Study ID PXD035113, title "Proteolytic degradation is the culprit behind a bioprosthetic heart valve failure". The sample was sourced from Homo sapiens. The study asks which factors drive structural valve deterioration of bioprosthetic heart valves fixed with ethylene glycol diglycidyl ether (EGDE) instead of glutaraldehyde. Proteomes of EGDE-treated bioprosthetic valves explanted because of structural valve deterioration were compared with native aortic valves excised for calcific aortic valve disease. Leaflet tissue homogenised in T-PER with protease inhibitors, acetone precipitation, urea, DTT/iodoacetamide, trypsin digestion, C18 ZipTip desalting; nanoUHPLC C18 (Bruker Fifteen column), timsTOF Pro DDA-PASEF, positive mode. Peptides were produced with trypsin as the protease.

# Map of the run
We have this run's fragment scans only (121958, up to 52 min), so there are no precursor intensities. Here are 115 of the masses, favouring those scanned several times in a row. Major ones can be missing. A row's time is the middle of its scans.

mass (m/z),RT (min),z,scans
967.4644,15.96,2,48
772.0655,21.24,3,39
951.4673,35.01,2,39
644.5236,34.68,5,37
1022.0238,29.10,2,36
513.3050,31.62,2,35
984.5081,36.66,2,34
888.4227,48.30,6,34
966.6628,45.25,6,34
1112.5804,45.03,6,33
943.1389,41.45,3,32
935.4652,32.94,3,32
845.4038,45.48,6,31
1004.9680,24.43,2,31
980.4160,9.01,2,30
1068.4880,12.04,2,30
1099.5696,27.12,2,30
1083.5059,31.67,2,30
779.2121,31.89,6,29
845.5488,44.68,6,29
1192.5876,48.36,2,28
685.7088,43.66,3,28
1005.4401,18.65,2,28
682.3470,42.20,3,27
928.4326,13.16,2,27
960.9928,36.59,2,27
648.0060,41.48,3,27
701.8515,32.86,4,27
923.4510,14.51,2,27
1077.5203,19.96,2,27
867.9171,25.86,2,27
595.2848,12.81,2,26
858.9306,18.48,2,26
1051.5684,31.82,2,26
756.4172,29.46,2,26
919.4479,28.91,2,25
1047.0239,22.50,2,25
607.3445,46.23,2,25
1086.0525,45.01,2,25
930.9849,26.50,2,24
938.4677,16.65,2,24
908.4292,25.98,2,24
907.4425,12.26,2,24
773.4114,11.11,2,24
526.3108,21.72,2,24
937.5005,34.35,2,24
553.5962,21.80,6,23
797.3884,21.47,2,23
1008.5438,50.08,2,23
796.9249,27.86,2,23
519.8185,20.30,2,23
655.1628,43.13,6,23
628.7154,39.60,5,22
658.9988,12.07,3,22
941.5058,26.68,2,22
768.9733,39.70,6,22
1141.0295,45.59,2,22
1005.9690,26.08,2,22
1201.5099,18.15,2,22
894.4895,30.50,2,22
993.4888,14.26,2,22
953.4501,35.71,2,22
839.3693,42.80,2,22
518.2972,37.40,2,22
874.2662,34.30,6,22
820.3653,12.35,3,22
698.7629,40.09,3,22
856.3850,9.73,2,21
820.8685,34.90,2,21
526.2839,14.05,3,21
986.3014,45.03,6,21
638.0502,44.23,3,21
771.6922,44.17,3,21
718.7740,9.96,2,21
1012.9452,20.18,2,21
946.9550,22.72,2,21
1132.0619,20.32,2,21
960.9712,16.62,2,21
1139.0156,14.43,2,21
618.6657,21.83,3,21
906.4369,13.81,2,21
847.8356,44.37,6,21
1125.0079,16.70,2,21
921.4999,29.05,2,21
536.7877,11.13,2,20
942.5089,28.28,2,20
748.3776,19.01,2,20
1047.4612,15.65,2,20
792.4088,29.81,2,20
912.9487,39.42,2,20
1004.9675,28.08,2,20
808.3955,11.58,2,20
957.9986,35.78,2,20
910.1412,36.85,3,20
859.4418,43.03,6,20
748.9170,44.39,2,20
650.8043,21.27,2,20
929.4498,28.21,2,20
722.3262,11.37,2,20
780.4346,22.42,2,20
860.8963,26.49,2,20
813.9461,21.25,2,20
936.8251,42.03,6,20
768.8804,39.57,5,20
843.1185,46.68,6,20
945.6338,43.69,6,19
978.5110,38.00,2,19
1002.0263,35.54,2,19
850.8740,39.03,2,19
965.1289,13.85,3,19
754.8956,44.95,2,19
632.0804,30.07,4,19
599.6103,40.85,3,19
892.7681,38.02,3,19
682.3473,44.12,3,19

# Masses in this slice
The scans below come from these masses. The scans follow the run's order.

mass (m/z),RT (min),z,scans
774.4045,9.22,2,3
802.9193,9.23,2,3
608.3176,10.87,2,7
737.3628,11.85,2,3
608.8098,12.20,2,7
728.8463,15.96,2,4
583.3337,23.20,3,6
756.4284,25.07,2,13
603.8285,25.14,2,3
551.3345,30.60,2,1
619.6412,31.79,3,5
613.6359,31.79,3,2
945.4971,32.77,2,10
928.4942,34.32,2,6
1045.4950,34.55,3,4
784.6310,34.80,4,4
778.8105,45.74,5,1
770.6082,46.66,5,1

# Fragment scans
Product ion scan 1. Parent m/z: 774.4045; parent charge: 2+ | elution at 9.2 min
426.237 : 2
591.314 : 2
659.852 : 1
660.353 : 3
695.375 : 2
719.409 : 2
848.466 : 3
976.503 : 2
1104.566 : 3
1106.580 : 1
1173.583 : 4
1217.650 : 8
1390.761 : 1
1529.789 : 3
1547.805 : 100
Best hit: SAATLQQEKTDTVR
Match probability: 99%
Peak annotations: 426.237 (b5-H2O), 591.314 (y5), 659.852 (y11^2), 695.375 (y12^2), 719.409 (y6), 976.503 (y8), 1104.566 (y9), 1173.583 (b11), 1217.650 (y10), 1547.805 (p)

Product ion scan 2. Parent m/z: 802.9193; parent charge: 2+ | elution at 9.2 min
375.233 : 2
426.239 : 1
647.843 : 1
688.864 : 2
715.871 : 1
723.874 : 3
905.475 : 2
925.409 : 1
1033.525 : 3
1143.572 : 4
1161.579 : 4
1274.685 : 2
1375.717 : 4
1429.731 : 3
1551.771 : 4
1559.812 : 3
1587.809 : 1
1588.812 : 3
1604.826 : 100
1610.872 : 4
Best hit: SAATLQQEK[+57.0215]TDTVR
Match probability: 40%
Competing matches: SAATLQQEKTD[+57.0215]TVR (20%); SAATLQQE[+57.0215]KTDTVR (15%); something else (25%)
The fragments leave the site open.
Peak annotations (best match): 375.233 (y3), 426.239 (b5-H2O), 715.871 (b13^2), 723.874 (y12^2), 905.475 (y7), 1033.525 (y8), 1143.572 (y9-H2O), 1161.579 (y9), 1274.685 (y10), 1375.717 (y11), 1429.731 (y12-NH3), 1604.826 (p)

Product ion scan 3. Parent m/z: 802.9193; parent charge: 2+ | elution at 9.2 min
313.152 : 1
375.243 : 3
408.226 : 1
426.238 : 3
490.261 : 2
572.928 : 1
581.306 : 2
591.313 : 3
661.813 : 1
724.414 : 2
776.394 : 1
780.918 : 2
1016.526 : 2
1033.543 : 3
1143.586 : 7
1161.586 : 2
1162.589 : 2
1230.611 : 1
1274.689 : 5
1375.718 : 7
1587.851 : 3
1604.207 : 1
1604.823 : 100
Against scan 1, this peptide measures about 57.03 Da heavier. Shared peaks include that scan's y5. Moved by the same mass: scan 1's b11 to 1230.611, y8 to 1033.543, y9 to 1161.586, y10 to 1274.689.
Best hit: SAATLQQEK[+57.0215]TDTVR
Match probability: 50%
Competing matches: SAATLQQE[+57.0215]KTDTVR (20%); something else (30%)
The fragments leave the site open.
Peak annotations (best match): 313.152 (b4-H2O), 375.243 (y3), 426.238 (b5-H2O), 490.261 (y4), 581.306 (y9^2), 591.313 (y5), 1016.526 (y8-NH3), 1033.543 (y8), 1143.586 (y9-H2O), 1161.586 (y9), 1162.589 (y9 isotope), 1230.611 (b11), 1274.689 (y10), 1375.718 (y11)

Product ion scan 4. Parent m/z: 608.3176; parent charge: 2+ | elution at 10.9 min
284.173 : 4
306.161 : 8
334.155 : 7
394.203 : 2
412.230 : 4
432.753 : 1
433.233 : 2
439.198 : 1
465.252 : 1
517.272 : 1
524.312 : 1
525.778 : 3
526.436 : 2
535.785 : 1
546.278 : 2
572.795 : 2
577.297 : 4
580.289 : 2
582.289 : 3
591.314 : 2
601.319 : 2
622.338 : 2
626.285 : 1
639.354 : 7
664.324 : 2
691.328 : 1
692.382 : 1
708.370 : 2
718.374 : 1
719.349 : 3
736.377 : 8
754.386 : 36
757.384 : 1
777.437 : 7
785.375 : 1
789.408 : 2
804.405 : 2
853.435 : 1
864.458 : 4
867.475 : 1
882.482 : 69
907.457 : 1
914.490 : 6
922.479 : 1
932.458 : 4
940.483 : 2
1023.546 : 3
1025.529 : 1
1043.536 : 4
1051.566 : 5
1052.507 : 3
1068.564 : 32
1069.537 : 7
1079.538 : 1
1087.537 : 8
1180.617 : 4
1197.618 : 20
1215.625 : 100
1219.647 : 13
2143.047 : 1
Best hit: FWKDNLQHK
Match probability: 99%
Peak annotations: 284.173 (y2), 306.161 (a2), 334.155 (b2), 412.230 (y3), 433.233 (y7-NH3^2), 525.778 (y8-H2O^2), 622.338 (y5-NH3), 639.354 (y5), 691.328 (b5), 736.377 (y6-H2O), 754.386 (y6), 804.405 (b6), 864.458 (y7-H2O), 882.482 (y7), 932.458 (b7), 1052.507 (b8-NH3), 1068.564 (y8), 1069.537 (b8), 1215.625 (p)

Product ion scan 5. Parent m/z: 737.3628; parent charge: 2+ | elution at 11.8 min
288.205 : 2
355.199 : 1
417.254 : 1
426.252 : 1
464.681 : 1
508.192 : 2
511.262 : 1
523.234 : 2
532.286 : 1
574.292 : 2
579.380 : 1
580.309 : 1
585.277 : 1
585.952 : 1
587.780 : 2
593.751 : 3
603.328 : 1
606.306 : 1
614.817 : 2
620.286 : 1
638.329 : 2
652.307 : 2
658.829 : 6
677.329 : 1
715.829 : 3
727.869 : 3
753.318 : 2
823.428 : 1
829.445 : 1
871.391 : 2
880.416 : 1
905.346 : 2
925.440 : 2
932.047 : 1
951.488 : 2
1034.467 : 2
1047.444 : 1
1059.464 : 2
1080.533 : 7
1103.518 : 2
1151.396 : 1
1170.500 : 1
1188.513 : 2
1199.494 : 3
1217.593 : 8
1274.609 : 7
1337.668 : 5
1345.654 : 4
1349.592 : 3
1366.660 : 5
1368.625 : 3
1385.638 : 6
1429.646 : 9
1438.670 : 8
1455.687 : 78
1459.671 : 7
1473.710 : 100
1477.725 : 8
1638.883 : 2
Best hit: QAGHEQSGVYELR
Match probability: 90%
Peak annotations: 288.205 (y2), 523.234 (b5), 580.309 (y4), 593.751 (b11^2), 823.428 (y7), 951.488 (y8), 1080.533 (y9), 1217.593 (y10), 1274.609 (y11), 1345.654 (y12), 1473.710 (p)

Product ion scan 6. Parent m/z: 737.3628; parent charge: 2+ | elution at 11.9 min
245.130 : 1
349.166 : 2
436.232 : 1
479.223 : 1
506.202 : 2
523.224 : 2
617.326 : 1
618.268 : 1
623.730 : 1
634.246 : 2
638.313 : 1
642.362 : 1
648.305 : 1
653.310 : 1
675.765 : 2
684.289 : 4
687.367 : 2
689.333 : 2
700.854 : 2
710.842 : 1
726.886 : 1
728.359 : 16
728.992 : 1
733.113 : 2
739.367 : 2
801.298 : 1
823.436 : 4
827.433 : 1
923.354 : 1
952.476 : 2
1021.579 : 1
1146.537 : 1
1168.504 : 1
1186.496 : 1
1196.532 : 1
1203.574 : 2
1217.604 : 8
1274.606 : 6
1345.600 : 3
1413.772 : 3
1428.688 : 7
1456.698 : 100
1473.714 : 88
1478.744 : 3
Same precursor as scan 5 and at about the same time. Recurring here: that scan's b5, y7, y10 and y11.
Best hit: QAGHEQSGVYELR
Match probability: 90%
Peak annotations: 506.202 (b5-NH3), 523.224 (b5), 634.246 (b6-NH3), 728.359 (p-H2O^2), 823.436 (y7), 1168.504 (b11-H2O), 1186.496 (b11), 1217.604 (y10), 1274.606 (y11)

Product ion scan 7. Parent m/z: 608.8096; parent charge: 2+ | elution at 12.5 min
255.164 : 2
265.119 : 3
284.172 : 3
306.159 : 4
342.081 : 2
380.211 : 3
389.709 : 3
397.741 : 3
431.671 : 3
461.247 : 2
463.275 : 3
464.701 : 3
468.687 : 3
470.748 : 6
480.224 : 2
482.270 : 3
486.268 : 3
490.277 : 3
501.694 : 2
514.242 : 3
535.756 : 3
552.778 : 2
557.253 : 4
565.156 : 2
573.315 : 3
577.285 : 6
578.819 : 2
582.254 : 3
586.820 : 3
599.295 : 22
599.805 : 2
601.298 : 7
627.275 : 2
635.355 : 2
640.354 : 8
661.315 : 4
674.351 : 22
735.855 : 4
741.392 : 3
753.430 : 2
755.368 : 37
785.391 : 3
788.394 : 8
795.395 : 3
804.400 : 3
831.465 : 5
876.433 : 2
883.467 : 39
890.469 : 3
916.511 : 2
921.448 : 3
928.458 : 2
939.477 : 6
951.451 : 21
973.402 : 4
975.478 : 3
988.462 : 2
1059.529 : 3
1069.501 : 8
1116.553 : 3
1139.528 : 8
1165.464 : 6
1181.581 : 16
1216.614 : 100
Relative to scan 4, the neutral mass is about 0.98 Da heavier. The peaks in common include that scan's b6 and y2. Moved by the same mass: that scan's y6 to 755.368, y7 to 883.467.
Best hit: FWKDNLQ[+0.9840]HK
Match probability: 85%
Competing matches: FWKDN[+0.9840]LQHK (10%)
The fragments leave the site open.
Peak annotations (best match): 284.172 (y2), 306.159 (a2), 535.756 (b8^2), 577.285 (b4), 599.805 (p-H2O^2), 640.354 (y5), 755.368 (y6), 804.400 (b6), 883.467 (y7), 1216.614 (p)

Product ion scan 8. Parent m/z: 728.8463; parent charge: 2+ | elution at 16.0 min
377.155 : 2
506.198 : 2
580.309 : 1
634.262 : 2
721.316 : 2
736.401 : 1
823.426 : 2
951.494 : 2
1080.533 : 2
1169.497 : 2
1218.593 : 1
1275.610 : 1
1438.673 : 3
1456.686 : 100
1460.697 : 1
Relative to scan 5, the neutral mass is about 17.03 Da lighter. The peaks in common include scan 5's y4, y7, y8 and y9. Shifted by that mass: scan 5's b5 to 506.198.
Best hit: [-17.0265]-QAGHEQSGVYELR
Match probability: 90%
Peak annotations: 377.155 (b4), 506.198 (b5), 580.309 (y4), 634.262 (b6), 736.401 (y6), 823.426 (y7), 951.494 (y8), 1080.533 (y9), 1169.497 (b11), 1456.686 (p)

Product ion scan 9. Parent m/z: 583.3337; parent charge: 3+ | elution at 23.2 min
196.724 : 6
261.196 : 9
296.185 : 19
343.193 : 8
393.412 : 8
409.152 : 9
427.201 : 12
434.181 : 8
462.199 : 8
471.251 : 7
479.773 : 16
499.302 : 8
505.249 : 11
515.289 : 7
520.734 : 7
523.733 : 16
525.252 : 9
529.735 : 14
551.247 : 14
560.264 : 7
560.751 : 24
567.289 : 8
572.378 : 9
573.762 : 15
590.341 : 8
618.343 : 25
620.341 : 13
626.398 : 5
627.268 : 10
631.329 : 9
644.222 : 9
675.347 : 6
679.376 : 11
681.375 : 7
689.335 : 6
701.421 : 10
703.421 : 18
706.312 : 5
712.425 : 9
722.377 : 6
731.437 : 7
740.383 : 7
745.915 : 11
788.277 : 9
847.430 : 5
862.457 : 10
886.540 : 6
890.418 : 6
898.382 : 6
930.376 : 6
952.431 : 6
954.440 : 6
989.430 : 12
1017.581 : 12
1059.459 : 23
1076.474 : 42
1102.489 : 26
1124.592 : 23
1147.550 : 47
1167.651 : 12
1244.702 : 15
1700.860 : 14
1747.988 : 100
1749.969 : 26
Best hit: GRQYLIMGKEALQIK
Match probability: 90%
Peak annotations: 505.249 (b4), 515.289 (b9-H2O^2), 572.378 (y5), 590.341 (a5), 618.343 (b5), 701.421 (y6), 862.457 (b7), 886.540 (y8), 1017.581 (y9), 1747.988 (p)

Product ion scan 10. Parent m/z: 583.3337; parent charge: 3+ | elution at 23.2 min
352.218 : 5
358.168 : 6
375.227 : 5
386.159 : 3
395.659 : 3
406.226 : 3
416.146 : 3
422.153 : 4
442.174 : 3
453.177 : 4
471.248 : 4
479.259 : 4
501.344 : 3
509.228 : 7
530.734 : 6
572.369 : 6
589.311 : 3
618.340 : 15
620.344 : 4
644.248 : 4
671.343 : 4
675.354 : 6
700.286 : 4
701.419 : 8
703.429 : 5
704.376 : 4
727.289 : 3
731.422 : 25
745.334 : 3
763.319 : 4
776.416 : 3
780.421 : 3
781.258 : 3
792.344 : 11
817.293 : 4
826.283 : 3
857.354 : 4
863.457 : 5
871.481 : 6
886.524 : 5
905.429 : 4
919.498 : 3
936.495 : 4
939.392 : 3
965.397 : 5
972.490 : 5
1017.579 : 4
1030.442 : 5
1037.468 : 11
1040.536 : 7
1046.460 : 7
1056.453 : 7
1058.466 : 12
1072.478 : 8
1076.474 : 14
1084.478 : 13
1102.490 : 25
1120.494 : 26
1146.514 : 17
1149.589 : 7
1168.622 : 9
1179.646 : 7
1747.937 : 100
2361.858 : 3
Same precursor as scan 9 and at about the same time. Shared peaks include scan 9's b5, y5, y6, y8 and y9.
Best hit: GRQYLIMGKEALQIK
Match probability: 90%
Peak annotations: 501.344 (y4), 572.369 (y5), 618.340 (b5), 701.419 (y6), 703.429 (a6), 731.422 (b6), 886.524 (y8), 919.498 (b8), 1017.579 (y9)

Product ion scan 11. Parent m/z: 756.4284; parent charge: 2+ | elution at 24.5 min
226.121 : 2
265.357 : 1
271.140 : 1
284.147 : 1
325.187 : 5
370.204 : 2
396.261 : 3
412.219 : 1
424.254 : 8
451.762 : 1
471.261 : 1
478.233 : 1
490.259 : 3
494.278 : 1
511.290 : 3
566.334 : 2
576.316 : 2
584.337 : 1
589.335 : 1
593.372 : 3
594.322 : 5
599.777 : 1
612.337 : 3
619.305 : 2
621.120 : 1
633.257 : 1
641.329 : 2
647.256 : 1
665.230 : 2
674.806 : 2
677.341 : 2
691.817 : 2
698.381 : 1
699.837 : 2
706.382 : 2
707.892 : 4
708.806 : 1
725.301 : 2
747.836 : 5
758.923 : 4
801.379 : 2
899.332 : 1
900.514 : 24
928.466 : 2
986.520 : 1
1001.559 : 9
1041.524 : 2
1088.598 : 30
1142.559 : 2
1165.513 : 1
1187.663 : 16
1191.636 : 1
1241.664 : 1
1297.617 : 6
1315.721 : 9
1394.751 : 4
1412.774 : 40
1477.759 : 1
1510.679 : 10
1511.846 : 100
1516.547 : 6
Best hit: VPQVSTPTLVEVSR
Match probability: 99%
Peak annotations: 325.187 (b3), 396.261 (a4), 412.219 (PQVS internal), 424.254 (b4), 490.259 (y4), 511.290 (b5), 584.337 (a6), 589.335 (y5), 594.322 (b6-H2O), 612.337 (b6), 698.381 (y13-NH3^2), 900.514 (y8), 1001.559 (y9), 1088.598 (y10), 1187.663 (y11), 1315.721 (y12), 1394.751 (y13-H2O), 1412.774 (y13), 1511.846 (p)

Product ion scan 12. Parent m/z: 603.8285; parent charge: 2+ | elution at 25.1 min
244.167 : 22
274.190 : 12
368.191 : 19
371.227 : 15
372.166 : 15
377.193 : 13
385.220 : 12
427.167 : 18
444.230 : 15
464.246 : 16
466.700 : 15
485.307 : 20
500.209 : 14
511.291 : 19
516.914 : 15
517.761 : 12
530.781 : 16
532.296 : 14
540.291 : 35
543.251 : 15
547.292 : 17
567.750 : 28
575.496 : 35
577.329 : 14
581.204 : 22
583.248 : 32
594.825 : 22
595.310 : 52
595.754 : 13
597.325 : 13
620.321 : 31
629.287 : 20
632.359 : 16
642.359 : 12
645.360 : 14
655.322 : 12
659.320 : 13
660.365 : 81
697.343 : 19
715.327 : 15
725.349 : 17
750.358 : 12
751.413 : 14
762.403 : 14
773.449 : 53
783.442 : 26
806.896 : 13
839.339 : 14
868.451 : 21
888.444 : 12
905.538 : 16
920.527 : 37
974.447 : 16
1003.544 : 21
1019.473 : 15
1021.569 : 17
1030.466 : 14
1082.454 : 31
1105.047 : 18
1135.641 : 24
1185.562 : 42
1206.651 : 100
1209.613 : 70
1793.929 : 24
Best hit: ANTFLEEVRK
Match probability: 98%
Peak annotations: 385.220 (EVR internal), 511.291 (y8^2), 530.781 (b9^2), 547.292 (b5), 594.825 (p-H2O^2), 595.310 (p-NH3^2), 642.359 (y5-H2O), 659.320 (b6-NH3), 660.365 (y5), 773.449 (y6), 920.527 (y7), 1003.544 (y8-H2O), 1021.569 (y8), 1135.641 (y9), 1206.651 (p)

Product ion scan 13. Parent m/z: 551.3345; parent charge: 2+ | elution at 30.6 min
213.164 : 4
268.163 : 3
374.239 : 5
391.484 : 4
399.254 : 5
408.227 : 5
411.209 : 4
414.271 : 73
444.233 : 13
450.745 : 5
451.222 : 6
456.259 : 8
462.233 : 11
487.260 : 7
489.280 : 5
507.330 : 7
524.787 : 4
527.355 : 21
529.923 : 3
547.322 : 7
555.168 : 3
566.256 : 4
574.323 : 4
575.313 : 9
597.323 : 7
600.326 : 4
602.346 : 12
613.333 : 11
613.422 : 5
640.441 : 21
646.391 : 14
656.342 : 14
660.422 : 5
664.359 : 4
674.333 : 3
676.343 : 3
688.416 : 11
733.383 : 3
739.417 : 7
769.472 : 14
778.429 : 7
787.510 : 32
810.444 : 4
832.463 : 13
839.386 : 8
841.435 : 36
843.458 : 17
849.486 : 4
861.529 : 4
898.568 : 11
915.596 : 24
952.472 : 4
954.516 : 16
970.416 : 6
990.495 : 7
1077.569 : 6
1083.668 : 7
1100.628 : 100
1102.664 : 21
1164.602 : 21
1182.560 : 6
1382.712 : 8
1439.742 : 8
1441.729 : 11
Best hit: ADKFIIPGLK
Match probability: 90%
Peak annotations: 268.163 (IPG internal), 414.271 (y4), 444.233 (b4-H2O), 462.233 (b4), 527.355 (y5), 547.322 (a5), 575.313 (b5), 640.441 (y6), 688.416 (b6), 787.510 (y7), 898.568 (y8-NH3), 915.596 (y8)

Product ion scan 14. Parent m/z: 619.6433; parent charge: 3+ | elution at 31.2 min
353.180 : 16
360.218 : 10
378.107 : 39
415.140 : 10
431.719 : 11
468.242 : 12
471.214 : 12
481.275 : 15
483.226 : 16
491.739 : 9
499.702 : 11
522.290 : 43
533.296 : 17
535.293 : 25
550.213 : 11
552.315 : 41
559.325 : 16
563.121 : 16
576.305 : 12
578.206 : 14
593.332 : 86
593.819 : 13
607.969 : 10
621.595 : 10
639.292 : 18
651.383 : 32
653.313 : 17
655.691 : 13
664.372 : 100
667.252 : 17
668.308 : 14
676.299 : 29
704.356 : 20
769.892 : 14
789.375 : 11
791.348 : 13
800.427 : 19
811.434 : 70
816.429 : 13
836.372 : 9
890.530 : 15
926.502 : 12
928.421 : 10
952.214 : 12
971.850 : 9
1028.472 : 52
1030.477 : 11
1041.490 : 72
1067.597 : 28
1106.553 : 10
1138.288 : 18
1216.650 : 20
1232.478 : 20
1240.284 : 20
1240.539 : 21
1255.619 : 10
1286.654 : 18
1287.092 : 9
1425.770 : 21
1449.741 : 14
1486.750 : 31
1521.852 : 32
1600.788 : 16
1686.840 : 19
Best hit: EQLKAVM[+15.9949]DDFAAFVEK
Match probability: 90%
Peak annotations: 353.180 (b3-H2O), 481.275 (b4-H2O), 522.290 (y4), 552.315 (b5-H2O), 576.305 (y5-NH3), 593.332 (y5), 651.383 (b6-H2O), 664.372 (y6), 668.308 (b12^2), 811.434 (y7), 816.429 (b7), 1028.472 (b9-H2O), 1041.490 (y9), 1486.750 (y13)

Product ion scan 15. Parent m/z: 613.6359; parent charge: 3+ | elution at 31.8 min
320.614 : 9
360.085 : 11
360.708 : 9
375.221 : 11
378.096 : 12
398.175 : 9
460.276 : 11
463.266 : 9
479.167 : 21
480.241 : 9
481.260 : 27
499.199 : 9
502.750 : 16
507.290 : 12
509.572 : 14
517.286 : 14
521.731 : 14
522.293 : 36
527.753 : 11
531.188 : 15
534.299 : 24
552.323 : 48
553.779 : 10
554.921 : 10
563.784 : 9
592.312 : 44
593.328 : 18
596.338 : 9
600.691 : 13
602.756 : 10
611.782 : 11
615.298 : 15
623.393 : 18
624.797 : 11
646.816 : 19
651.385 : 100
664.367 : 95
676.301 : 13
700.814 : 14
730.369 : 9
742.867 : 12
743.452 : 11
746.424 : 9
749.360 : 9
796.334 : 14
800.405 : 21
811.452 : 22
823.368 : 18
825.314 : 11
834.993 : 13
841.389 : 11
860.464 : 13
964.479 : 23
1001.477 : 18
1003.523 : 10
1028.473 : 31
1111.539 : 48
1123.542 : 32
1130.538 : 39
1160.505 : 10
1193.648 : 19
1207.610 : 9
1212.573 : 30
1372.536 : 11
Compared with scan 14, this peptide measures about 18.02 Da lighter. The peaks in common include scan 14's y4, y5 and y6.
Best hit: [-18.0106]-EQLKAVM[+15.9949]DDFAAFVEK
Match probability: 75%
Competing matches: something else (25%)
Peak annotations: 375.221 (y3), 378.096 (M[+15.9949]DD internal), 463.266 (b4-H2O), 522.293 (y4), 534.299 (b5-H2O), 552.323 (b5), 593.328 (y5), 651.385 (b6), 664.367 (y6), 800.405 (y14^2), 964.479 (b9-CH4SO), 1028.473 (b9), 1111.539 (b10-CH4SO)

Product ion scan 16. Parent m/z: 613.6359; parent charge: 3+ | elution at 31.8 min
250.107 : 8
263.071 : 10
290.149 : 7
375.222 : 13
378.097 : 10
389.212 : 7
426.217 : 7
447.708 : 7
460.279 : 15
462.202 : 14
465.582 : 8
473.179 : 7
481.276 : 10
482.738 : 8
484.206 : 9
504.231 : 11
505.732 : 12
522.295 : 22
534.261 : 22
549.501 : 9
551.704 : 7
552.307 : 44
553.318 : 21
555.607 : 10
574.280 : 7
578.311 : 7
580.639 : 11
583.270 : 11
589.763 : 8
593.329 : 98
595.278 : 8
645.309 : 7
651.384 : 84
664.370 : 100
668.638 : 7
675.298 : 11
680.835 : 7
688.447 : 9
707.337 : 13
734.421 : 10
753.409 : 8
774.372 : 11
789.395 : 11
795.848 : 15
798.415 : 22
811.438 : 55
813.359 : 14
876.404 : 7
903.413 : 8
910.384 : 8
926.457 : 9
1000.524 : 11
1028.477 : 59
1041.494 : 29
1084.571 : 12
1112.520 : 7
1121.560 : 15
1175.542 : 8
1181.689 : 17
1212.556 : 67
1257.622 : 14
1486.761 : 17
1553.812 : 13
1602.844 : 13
Against scan 14, this peptide measures about 18.02 Da lighter. Recurring here: that scan's y4, y5, y6, y7 and y9. Shifted by that mass: scan 14's b7 to 798.415.
Best hit: [-18.0106]-EQLKAVM[+15.9949]DDFAAFVEK
Match probability: 65%
Competing matches: something else (35%)
Peak annotations: 263.071 (M[+15.9949]D internal), 290.149 (FAA internal), 375.222 (y3), 378.097 (M[+15.9949]DD internal), 481.276 (b4), 505.732 (b9-H2O^2), 522.295 (y4), 552.307 (b5), 593.329 (y5), 651.384 (b6), 664.370 (y6), 734.421 (b7-CH4SO), 798.415 (b7), 811.438 (y7), 926.457 (y8), 1028.477 (b9), 1041.494 (y9), 1175.542 (b10)

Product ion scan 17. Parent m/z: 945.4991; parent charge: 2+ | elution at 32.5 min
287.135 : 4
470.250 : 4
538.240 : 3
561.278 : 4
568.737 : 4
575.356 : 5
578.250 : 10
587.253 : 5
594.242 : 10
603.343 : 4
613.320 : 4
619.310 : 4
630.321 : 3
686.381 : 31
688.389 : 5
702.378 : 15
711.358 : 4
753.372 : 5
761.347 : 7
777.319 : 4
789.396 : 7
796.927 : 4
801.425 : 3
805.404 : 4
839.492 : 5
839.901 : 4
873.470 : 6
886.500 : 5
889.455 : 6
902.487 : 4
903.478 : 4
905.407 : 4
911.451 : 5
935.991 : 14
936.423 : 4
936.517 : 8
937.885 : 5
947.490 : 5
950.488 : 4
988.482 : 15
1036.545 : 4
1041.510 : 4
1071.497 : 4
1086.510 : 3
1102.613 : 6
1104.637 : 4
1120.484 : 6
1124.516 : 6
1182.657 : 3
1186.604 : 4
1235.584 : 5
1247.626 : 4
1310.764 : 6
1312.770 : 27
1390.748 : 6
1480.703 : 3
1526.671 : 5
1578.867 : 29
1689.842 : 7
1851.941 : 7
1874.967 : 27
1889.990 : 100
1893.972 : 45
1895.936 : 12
Best hit: not identified

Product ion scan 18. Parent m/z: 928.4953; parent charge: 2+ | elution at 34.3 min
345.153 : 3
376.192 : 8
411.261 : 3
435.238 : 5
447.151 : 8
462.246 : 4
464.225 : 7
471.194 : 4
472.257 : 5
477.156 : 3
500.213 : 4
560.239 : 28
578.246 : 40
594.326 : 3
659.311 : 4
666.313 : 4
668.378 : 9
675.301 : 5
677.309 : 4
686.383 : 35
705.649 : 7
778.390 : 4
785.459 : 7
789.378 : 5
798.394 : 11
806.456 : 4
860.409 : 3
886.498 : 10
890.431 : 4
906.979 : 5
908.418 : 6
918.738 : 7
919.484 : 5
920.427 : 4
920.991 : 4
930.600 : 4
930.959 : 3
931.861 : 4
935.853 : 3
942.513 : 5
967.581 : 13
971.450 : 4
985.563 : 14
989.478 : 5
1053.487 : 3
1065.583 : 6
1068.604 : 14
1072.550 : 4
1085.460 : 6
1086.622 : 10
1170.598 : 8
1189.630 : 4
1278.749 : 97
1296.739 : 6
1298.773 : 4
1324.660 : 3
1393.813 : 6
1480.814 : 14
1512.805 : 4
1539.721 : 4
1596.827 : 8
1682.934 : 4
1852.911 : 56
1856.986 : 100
Best hit: LFDSDPIT[-18.0106]VTVPVEVSR
Match probability: 40%
Competing matches: something else (60%)
Peak annotations: 376.192 (b3), 435.238 (y8-NH3^2), 472.257 (y4-H2O), 560.239 (b5-H2O), 578.246 (b5), 668.378 (y6-H2O), 675.301 (b6), 686.383 (y6), 785.459 (y7), 886.498 (y8), 919.484 (p-H2O^2), 985.563 (y9), 1068.604 (y10), 1170.598 (b11), 1278.749 (y12), 1480.814 (y14)

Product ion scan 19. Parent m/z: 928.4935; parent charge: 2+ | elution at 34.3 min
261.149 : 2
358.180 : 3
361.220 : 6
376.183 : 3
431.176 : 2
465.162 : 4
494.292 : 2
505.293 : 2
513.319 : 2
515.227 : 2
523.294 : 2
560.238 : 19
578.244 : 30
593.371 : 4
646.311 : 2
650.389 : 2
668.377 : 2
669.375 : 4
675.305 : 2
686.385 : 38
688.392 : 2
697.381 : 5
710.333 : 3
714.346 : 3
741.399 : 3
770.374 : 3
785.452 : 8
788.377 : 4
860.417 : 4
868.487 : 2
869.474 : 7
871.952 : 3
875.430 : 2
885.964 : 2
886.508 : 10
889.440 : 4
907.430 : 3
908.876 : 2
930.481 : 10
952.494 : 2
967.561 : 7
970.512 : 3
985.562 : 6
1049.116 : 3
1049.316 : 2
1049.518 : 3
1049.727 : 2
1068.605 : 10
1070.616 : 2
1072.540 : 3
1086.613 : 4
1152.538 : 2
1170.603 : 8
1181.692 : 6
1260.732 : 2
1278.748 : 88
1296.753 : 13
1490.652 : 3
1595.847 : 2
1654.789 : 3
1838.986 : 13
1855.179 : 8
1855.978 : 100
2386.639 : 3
Best hit: LFDSDPIT[-18.0106]VTVPVEVSR
Match probability: 85%
Competing matches: something else (15%)
Peak annotations: 358.180 (b3-H2O), 361.220 (y3), 376.183 (b3), 465.162 (FDSD internal), 560.238 (b5-H2O), 578.244 (b5), 668.377 (y6-H2O), 675.305 (b6), 686.385 (y6), 688.392 (y13-H2O^2), 697.381 (y13^2), 770.374 (b7-H2O), 785.452 (y7), 788.377 (b7), 868.487 (y8-H2O), 869.474 (y8-NH3), 871.952 (y16^2), 886.508 (y8), 952.494 (b9-H2O), 967.561 (y9-H2O), 985.562 (y9), 1068.605 (y10), 1170.603 (b11), 1181.692 (y11), 1260.732 (y12-H2O), 1278.748 (y12), 1595.847 (y15), 1855.978 (p)

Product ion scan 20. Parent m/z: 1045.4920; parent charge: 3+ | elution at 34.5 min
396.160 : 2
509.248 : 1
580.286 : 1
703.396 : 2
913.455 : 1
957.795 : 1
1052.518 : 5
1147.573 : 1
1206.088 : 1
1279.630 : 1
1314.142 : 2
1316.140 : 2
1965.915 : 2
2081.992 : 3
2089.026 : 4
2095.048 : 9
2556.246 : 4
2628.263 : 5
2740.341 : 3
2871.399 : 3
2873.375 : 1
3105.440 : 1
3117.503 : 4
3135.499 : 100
Best hit: unknown

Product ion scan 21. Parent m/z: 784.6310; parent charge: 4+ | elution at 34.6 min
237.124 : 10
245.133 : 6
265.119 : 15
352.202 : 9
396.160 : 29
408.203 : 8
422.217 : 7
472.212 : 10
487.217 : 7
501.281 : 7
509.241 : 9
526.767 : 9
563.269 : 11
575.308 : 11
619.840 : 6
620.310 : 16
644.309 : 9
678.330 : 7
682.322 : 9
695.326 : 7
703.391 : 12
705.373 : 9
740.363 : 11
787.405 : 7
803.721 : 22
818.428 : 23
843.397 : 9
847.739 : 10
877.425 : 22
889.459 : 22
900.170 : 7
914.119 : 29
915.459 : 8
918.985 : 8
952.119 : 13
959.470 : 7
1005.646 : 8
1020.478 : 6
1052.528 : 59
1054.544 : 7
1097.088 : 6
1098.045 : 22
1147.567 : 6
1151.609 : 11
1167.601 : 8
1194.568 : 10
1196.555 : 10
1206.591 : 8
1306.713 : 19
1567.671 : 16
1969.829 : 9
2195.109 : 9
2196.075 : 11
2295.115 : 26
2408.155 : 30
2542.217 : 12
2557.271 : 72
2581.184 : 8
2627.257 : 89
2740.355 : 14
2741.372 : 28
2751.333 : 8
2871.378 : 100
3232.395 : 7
Best hit: TYMLAFDVNDEKNWGLSVYADKPETTK
Match probability: 99%
Peak annotations: 237.124 (a2), 245.133 (ML internal), 265.119 (b2), 352.202 (y6^2), 396.160 (b3), 487.217 (NDEK internal), 509.241 (b4), 526.767 (y9^2), 575.308 (y5), 703.391 (y6), 803.721 (y21^3), 818.428 (y7), 889.459 (y8), 914.119 (y24^3), 918.985 (y16^2), 1052.528 (y9), 1098.045 (y19^2), 1147.567 (y20^2), 1151.609 (y10), 1196.555 (y21-NH3^2), 2627.257 (y23), 2740.355 (y24), 2741.372 (y24 isotope), 2871.378 (y25)

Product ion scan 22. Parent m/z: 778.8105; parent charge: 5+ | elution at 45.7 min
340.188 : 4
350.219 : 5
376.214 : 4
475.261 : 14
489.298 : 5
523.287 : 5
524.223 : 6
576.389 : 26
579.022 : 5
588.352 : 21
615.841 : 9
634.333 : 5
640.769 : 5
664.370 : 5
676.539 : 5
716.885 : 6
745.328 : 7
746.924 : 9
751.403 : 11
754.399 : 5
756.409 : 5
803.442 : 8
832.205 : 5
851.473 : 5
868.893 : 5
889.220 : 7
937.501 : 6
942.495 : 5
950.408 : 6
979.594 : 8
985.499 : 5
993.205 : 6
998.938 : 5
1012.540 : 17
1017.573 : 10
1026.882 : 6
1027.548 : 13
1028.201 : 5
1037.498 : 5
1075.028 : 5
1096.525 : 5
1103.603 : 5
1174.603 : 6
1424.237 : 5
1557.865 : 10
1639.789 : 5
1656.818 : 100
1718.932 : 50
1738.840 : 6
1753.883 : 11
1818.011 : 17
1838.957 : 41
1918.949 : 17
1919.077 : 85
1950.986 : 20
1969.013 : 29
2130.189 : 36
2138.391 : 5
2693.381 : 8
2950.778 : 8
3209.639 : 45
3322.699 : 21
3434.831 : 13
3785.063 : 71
Best hit: HVIILMTDGLHNMGGD[+57.0215]PITVIDEIRDLLYIGKDR
Match probability: 15%
Competing matches: HVIILMTDGLHNM[+57.0215]GGDPITVIDEIRDLLYIGKDR (10%); HVIILMTDGLH[+57.0215]NMGGDPITVIDEIRDLLYIGKDR (5%); something else (70%)
The fragments leave the site open.
Peak annotations (best match): 350.219 (b3), 376.214 (y6^2), 475.261 (y4), 489.298 (y8^2), 576.389 (b5), 588.352 (y5), 615.841 (b11^2), 751.403 (y6), 803.442 (y13^2), 851.473 (y14-NH3^2), 1028.201 (y27^3), 1718.932 (y14), 1818.011 (y15), 1919.077 (y16)

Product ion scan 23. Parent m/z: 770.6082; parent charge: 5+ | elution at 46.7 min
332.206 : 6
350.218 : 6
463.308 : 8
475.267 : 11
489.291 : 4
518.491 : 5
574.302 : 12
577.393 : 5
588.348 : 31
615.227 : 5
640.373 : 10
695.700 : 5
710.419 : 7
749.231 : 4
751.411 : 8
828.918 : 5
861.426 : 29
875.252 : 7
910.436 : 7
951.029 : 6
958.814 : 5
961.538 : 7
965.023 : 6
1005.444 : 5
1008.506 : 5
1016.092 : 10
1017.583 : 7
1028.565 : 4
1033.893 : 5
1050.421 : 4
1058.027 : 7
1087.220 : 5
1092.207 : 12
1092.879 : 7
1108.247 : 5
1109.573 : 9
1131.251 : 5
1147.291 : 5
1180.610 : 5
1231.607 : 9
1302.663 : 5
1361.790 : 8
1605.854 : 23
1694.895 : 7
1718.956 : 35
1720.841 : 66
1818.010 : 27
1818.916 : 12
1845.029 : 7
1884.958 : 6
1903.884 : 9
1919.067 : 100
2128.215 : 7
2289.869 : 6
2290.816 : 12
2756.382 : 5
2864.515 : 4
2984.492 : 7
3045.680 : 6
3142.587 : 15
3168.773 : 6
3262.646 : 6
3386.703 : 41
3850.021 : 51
Best hit: HVIILMTDGLHNM[+15.9949]GGDPITVIDEIRDLLYIGKDR
Match probability: 70%
Competing matches: HVIILM[+15.9949]TDGLHNMGGDPITVIDEIRDLLYIGKDR (20%)
The fragments leave the site open.
Peak annotations (best match): 332.206 (b3-H2O), 350.218 (b3), 463.308 (b4), 475.267 (y4), 489.291 (y8^2), 588.348 (y5), 751.411 (y6), 951.029 (y16-H2O^2), 1361.790 (y11), 1605.854 (y13), 1718.956 (y14), 1720.841 (b16), 1818.010 (y15), 1919.067 (y16), 2756.382 (y24), 3142.587 (y28), 3386.703 (y30)

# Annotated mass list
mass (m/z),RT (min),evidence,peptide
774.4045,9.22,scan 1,SAATLQQEKTDTVR
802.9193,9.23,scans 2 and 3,SAATLQQEK[+57.0215]TDTVR (uncertain)
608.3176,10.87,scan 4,FWKDNLQHK
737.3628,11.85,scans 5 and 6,QAGHEQSGVYELR
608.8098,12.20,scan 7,FWKDNLQ[+0.9840]HK (site uncertain)
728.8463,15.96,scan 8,[-17.0265]-QAGHEQSGVYELR
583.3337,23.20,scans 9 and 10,GRQYLIMGKEALQIK
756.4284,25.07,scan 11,VPQVSTPTLVEVSR
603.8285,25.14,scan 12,ANTFLEEVRK
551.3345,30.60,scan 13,ADKFIIPGLK
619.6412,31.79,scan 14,EQLKAVM[+15.9949]DDFAAFVEK
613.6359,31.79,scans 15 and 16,[-18.0106]-EQLKAVM[+15.9949]DDFAAFVEK (uncertain)
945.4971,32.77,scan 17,unknown
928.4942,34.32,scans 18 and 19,LFDSDPIT[-18.0106]VTVPVEVSR
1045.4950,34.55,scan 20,unknown
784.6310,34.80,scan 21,TYMLAFDVNDEKNWGLSVYADKPETTK
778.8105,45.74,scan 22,HVIILMTDGLHNMGGD[+57.0215]PITVIDEIRDLLYIGKDR (only a guess)
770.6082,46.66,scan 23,HVIILMTDGLHNM[+15.9949]GGDPITVIDEIRDLLYIGKDR (site uncertain)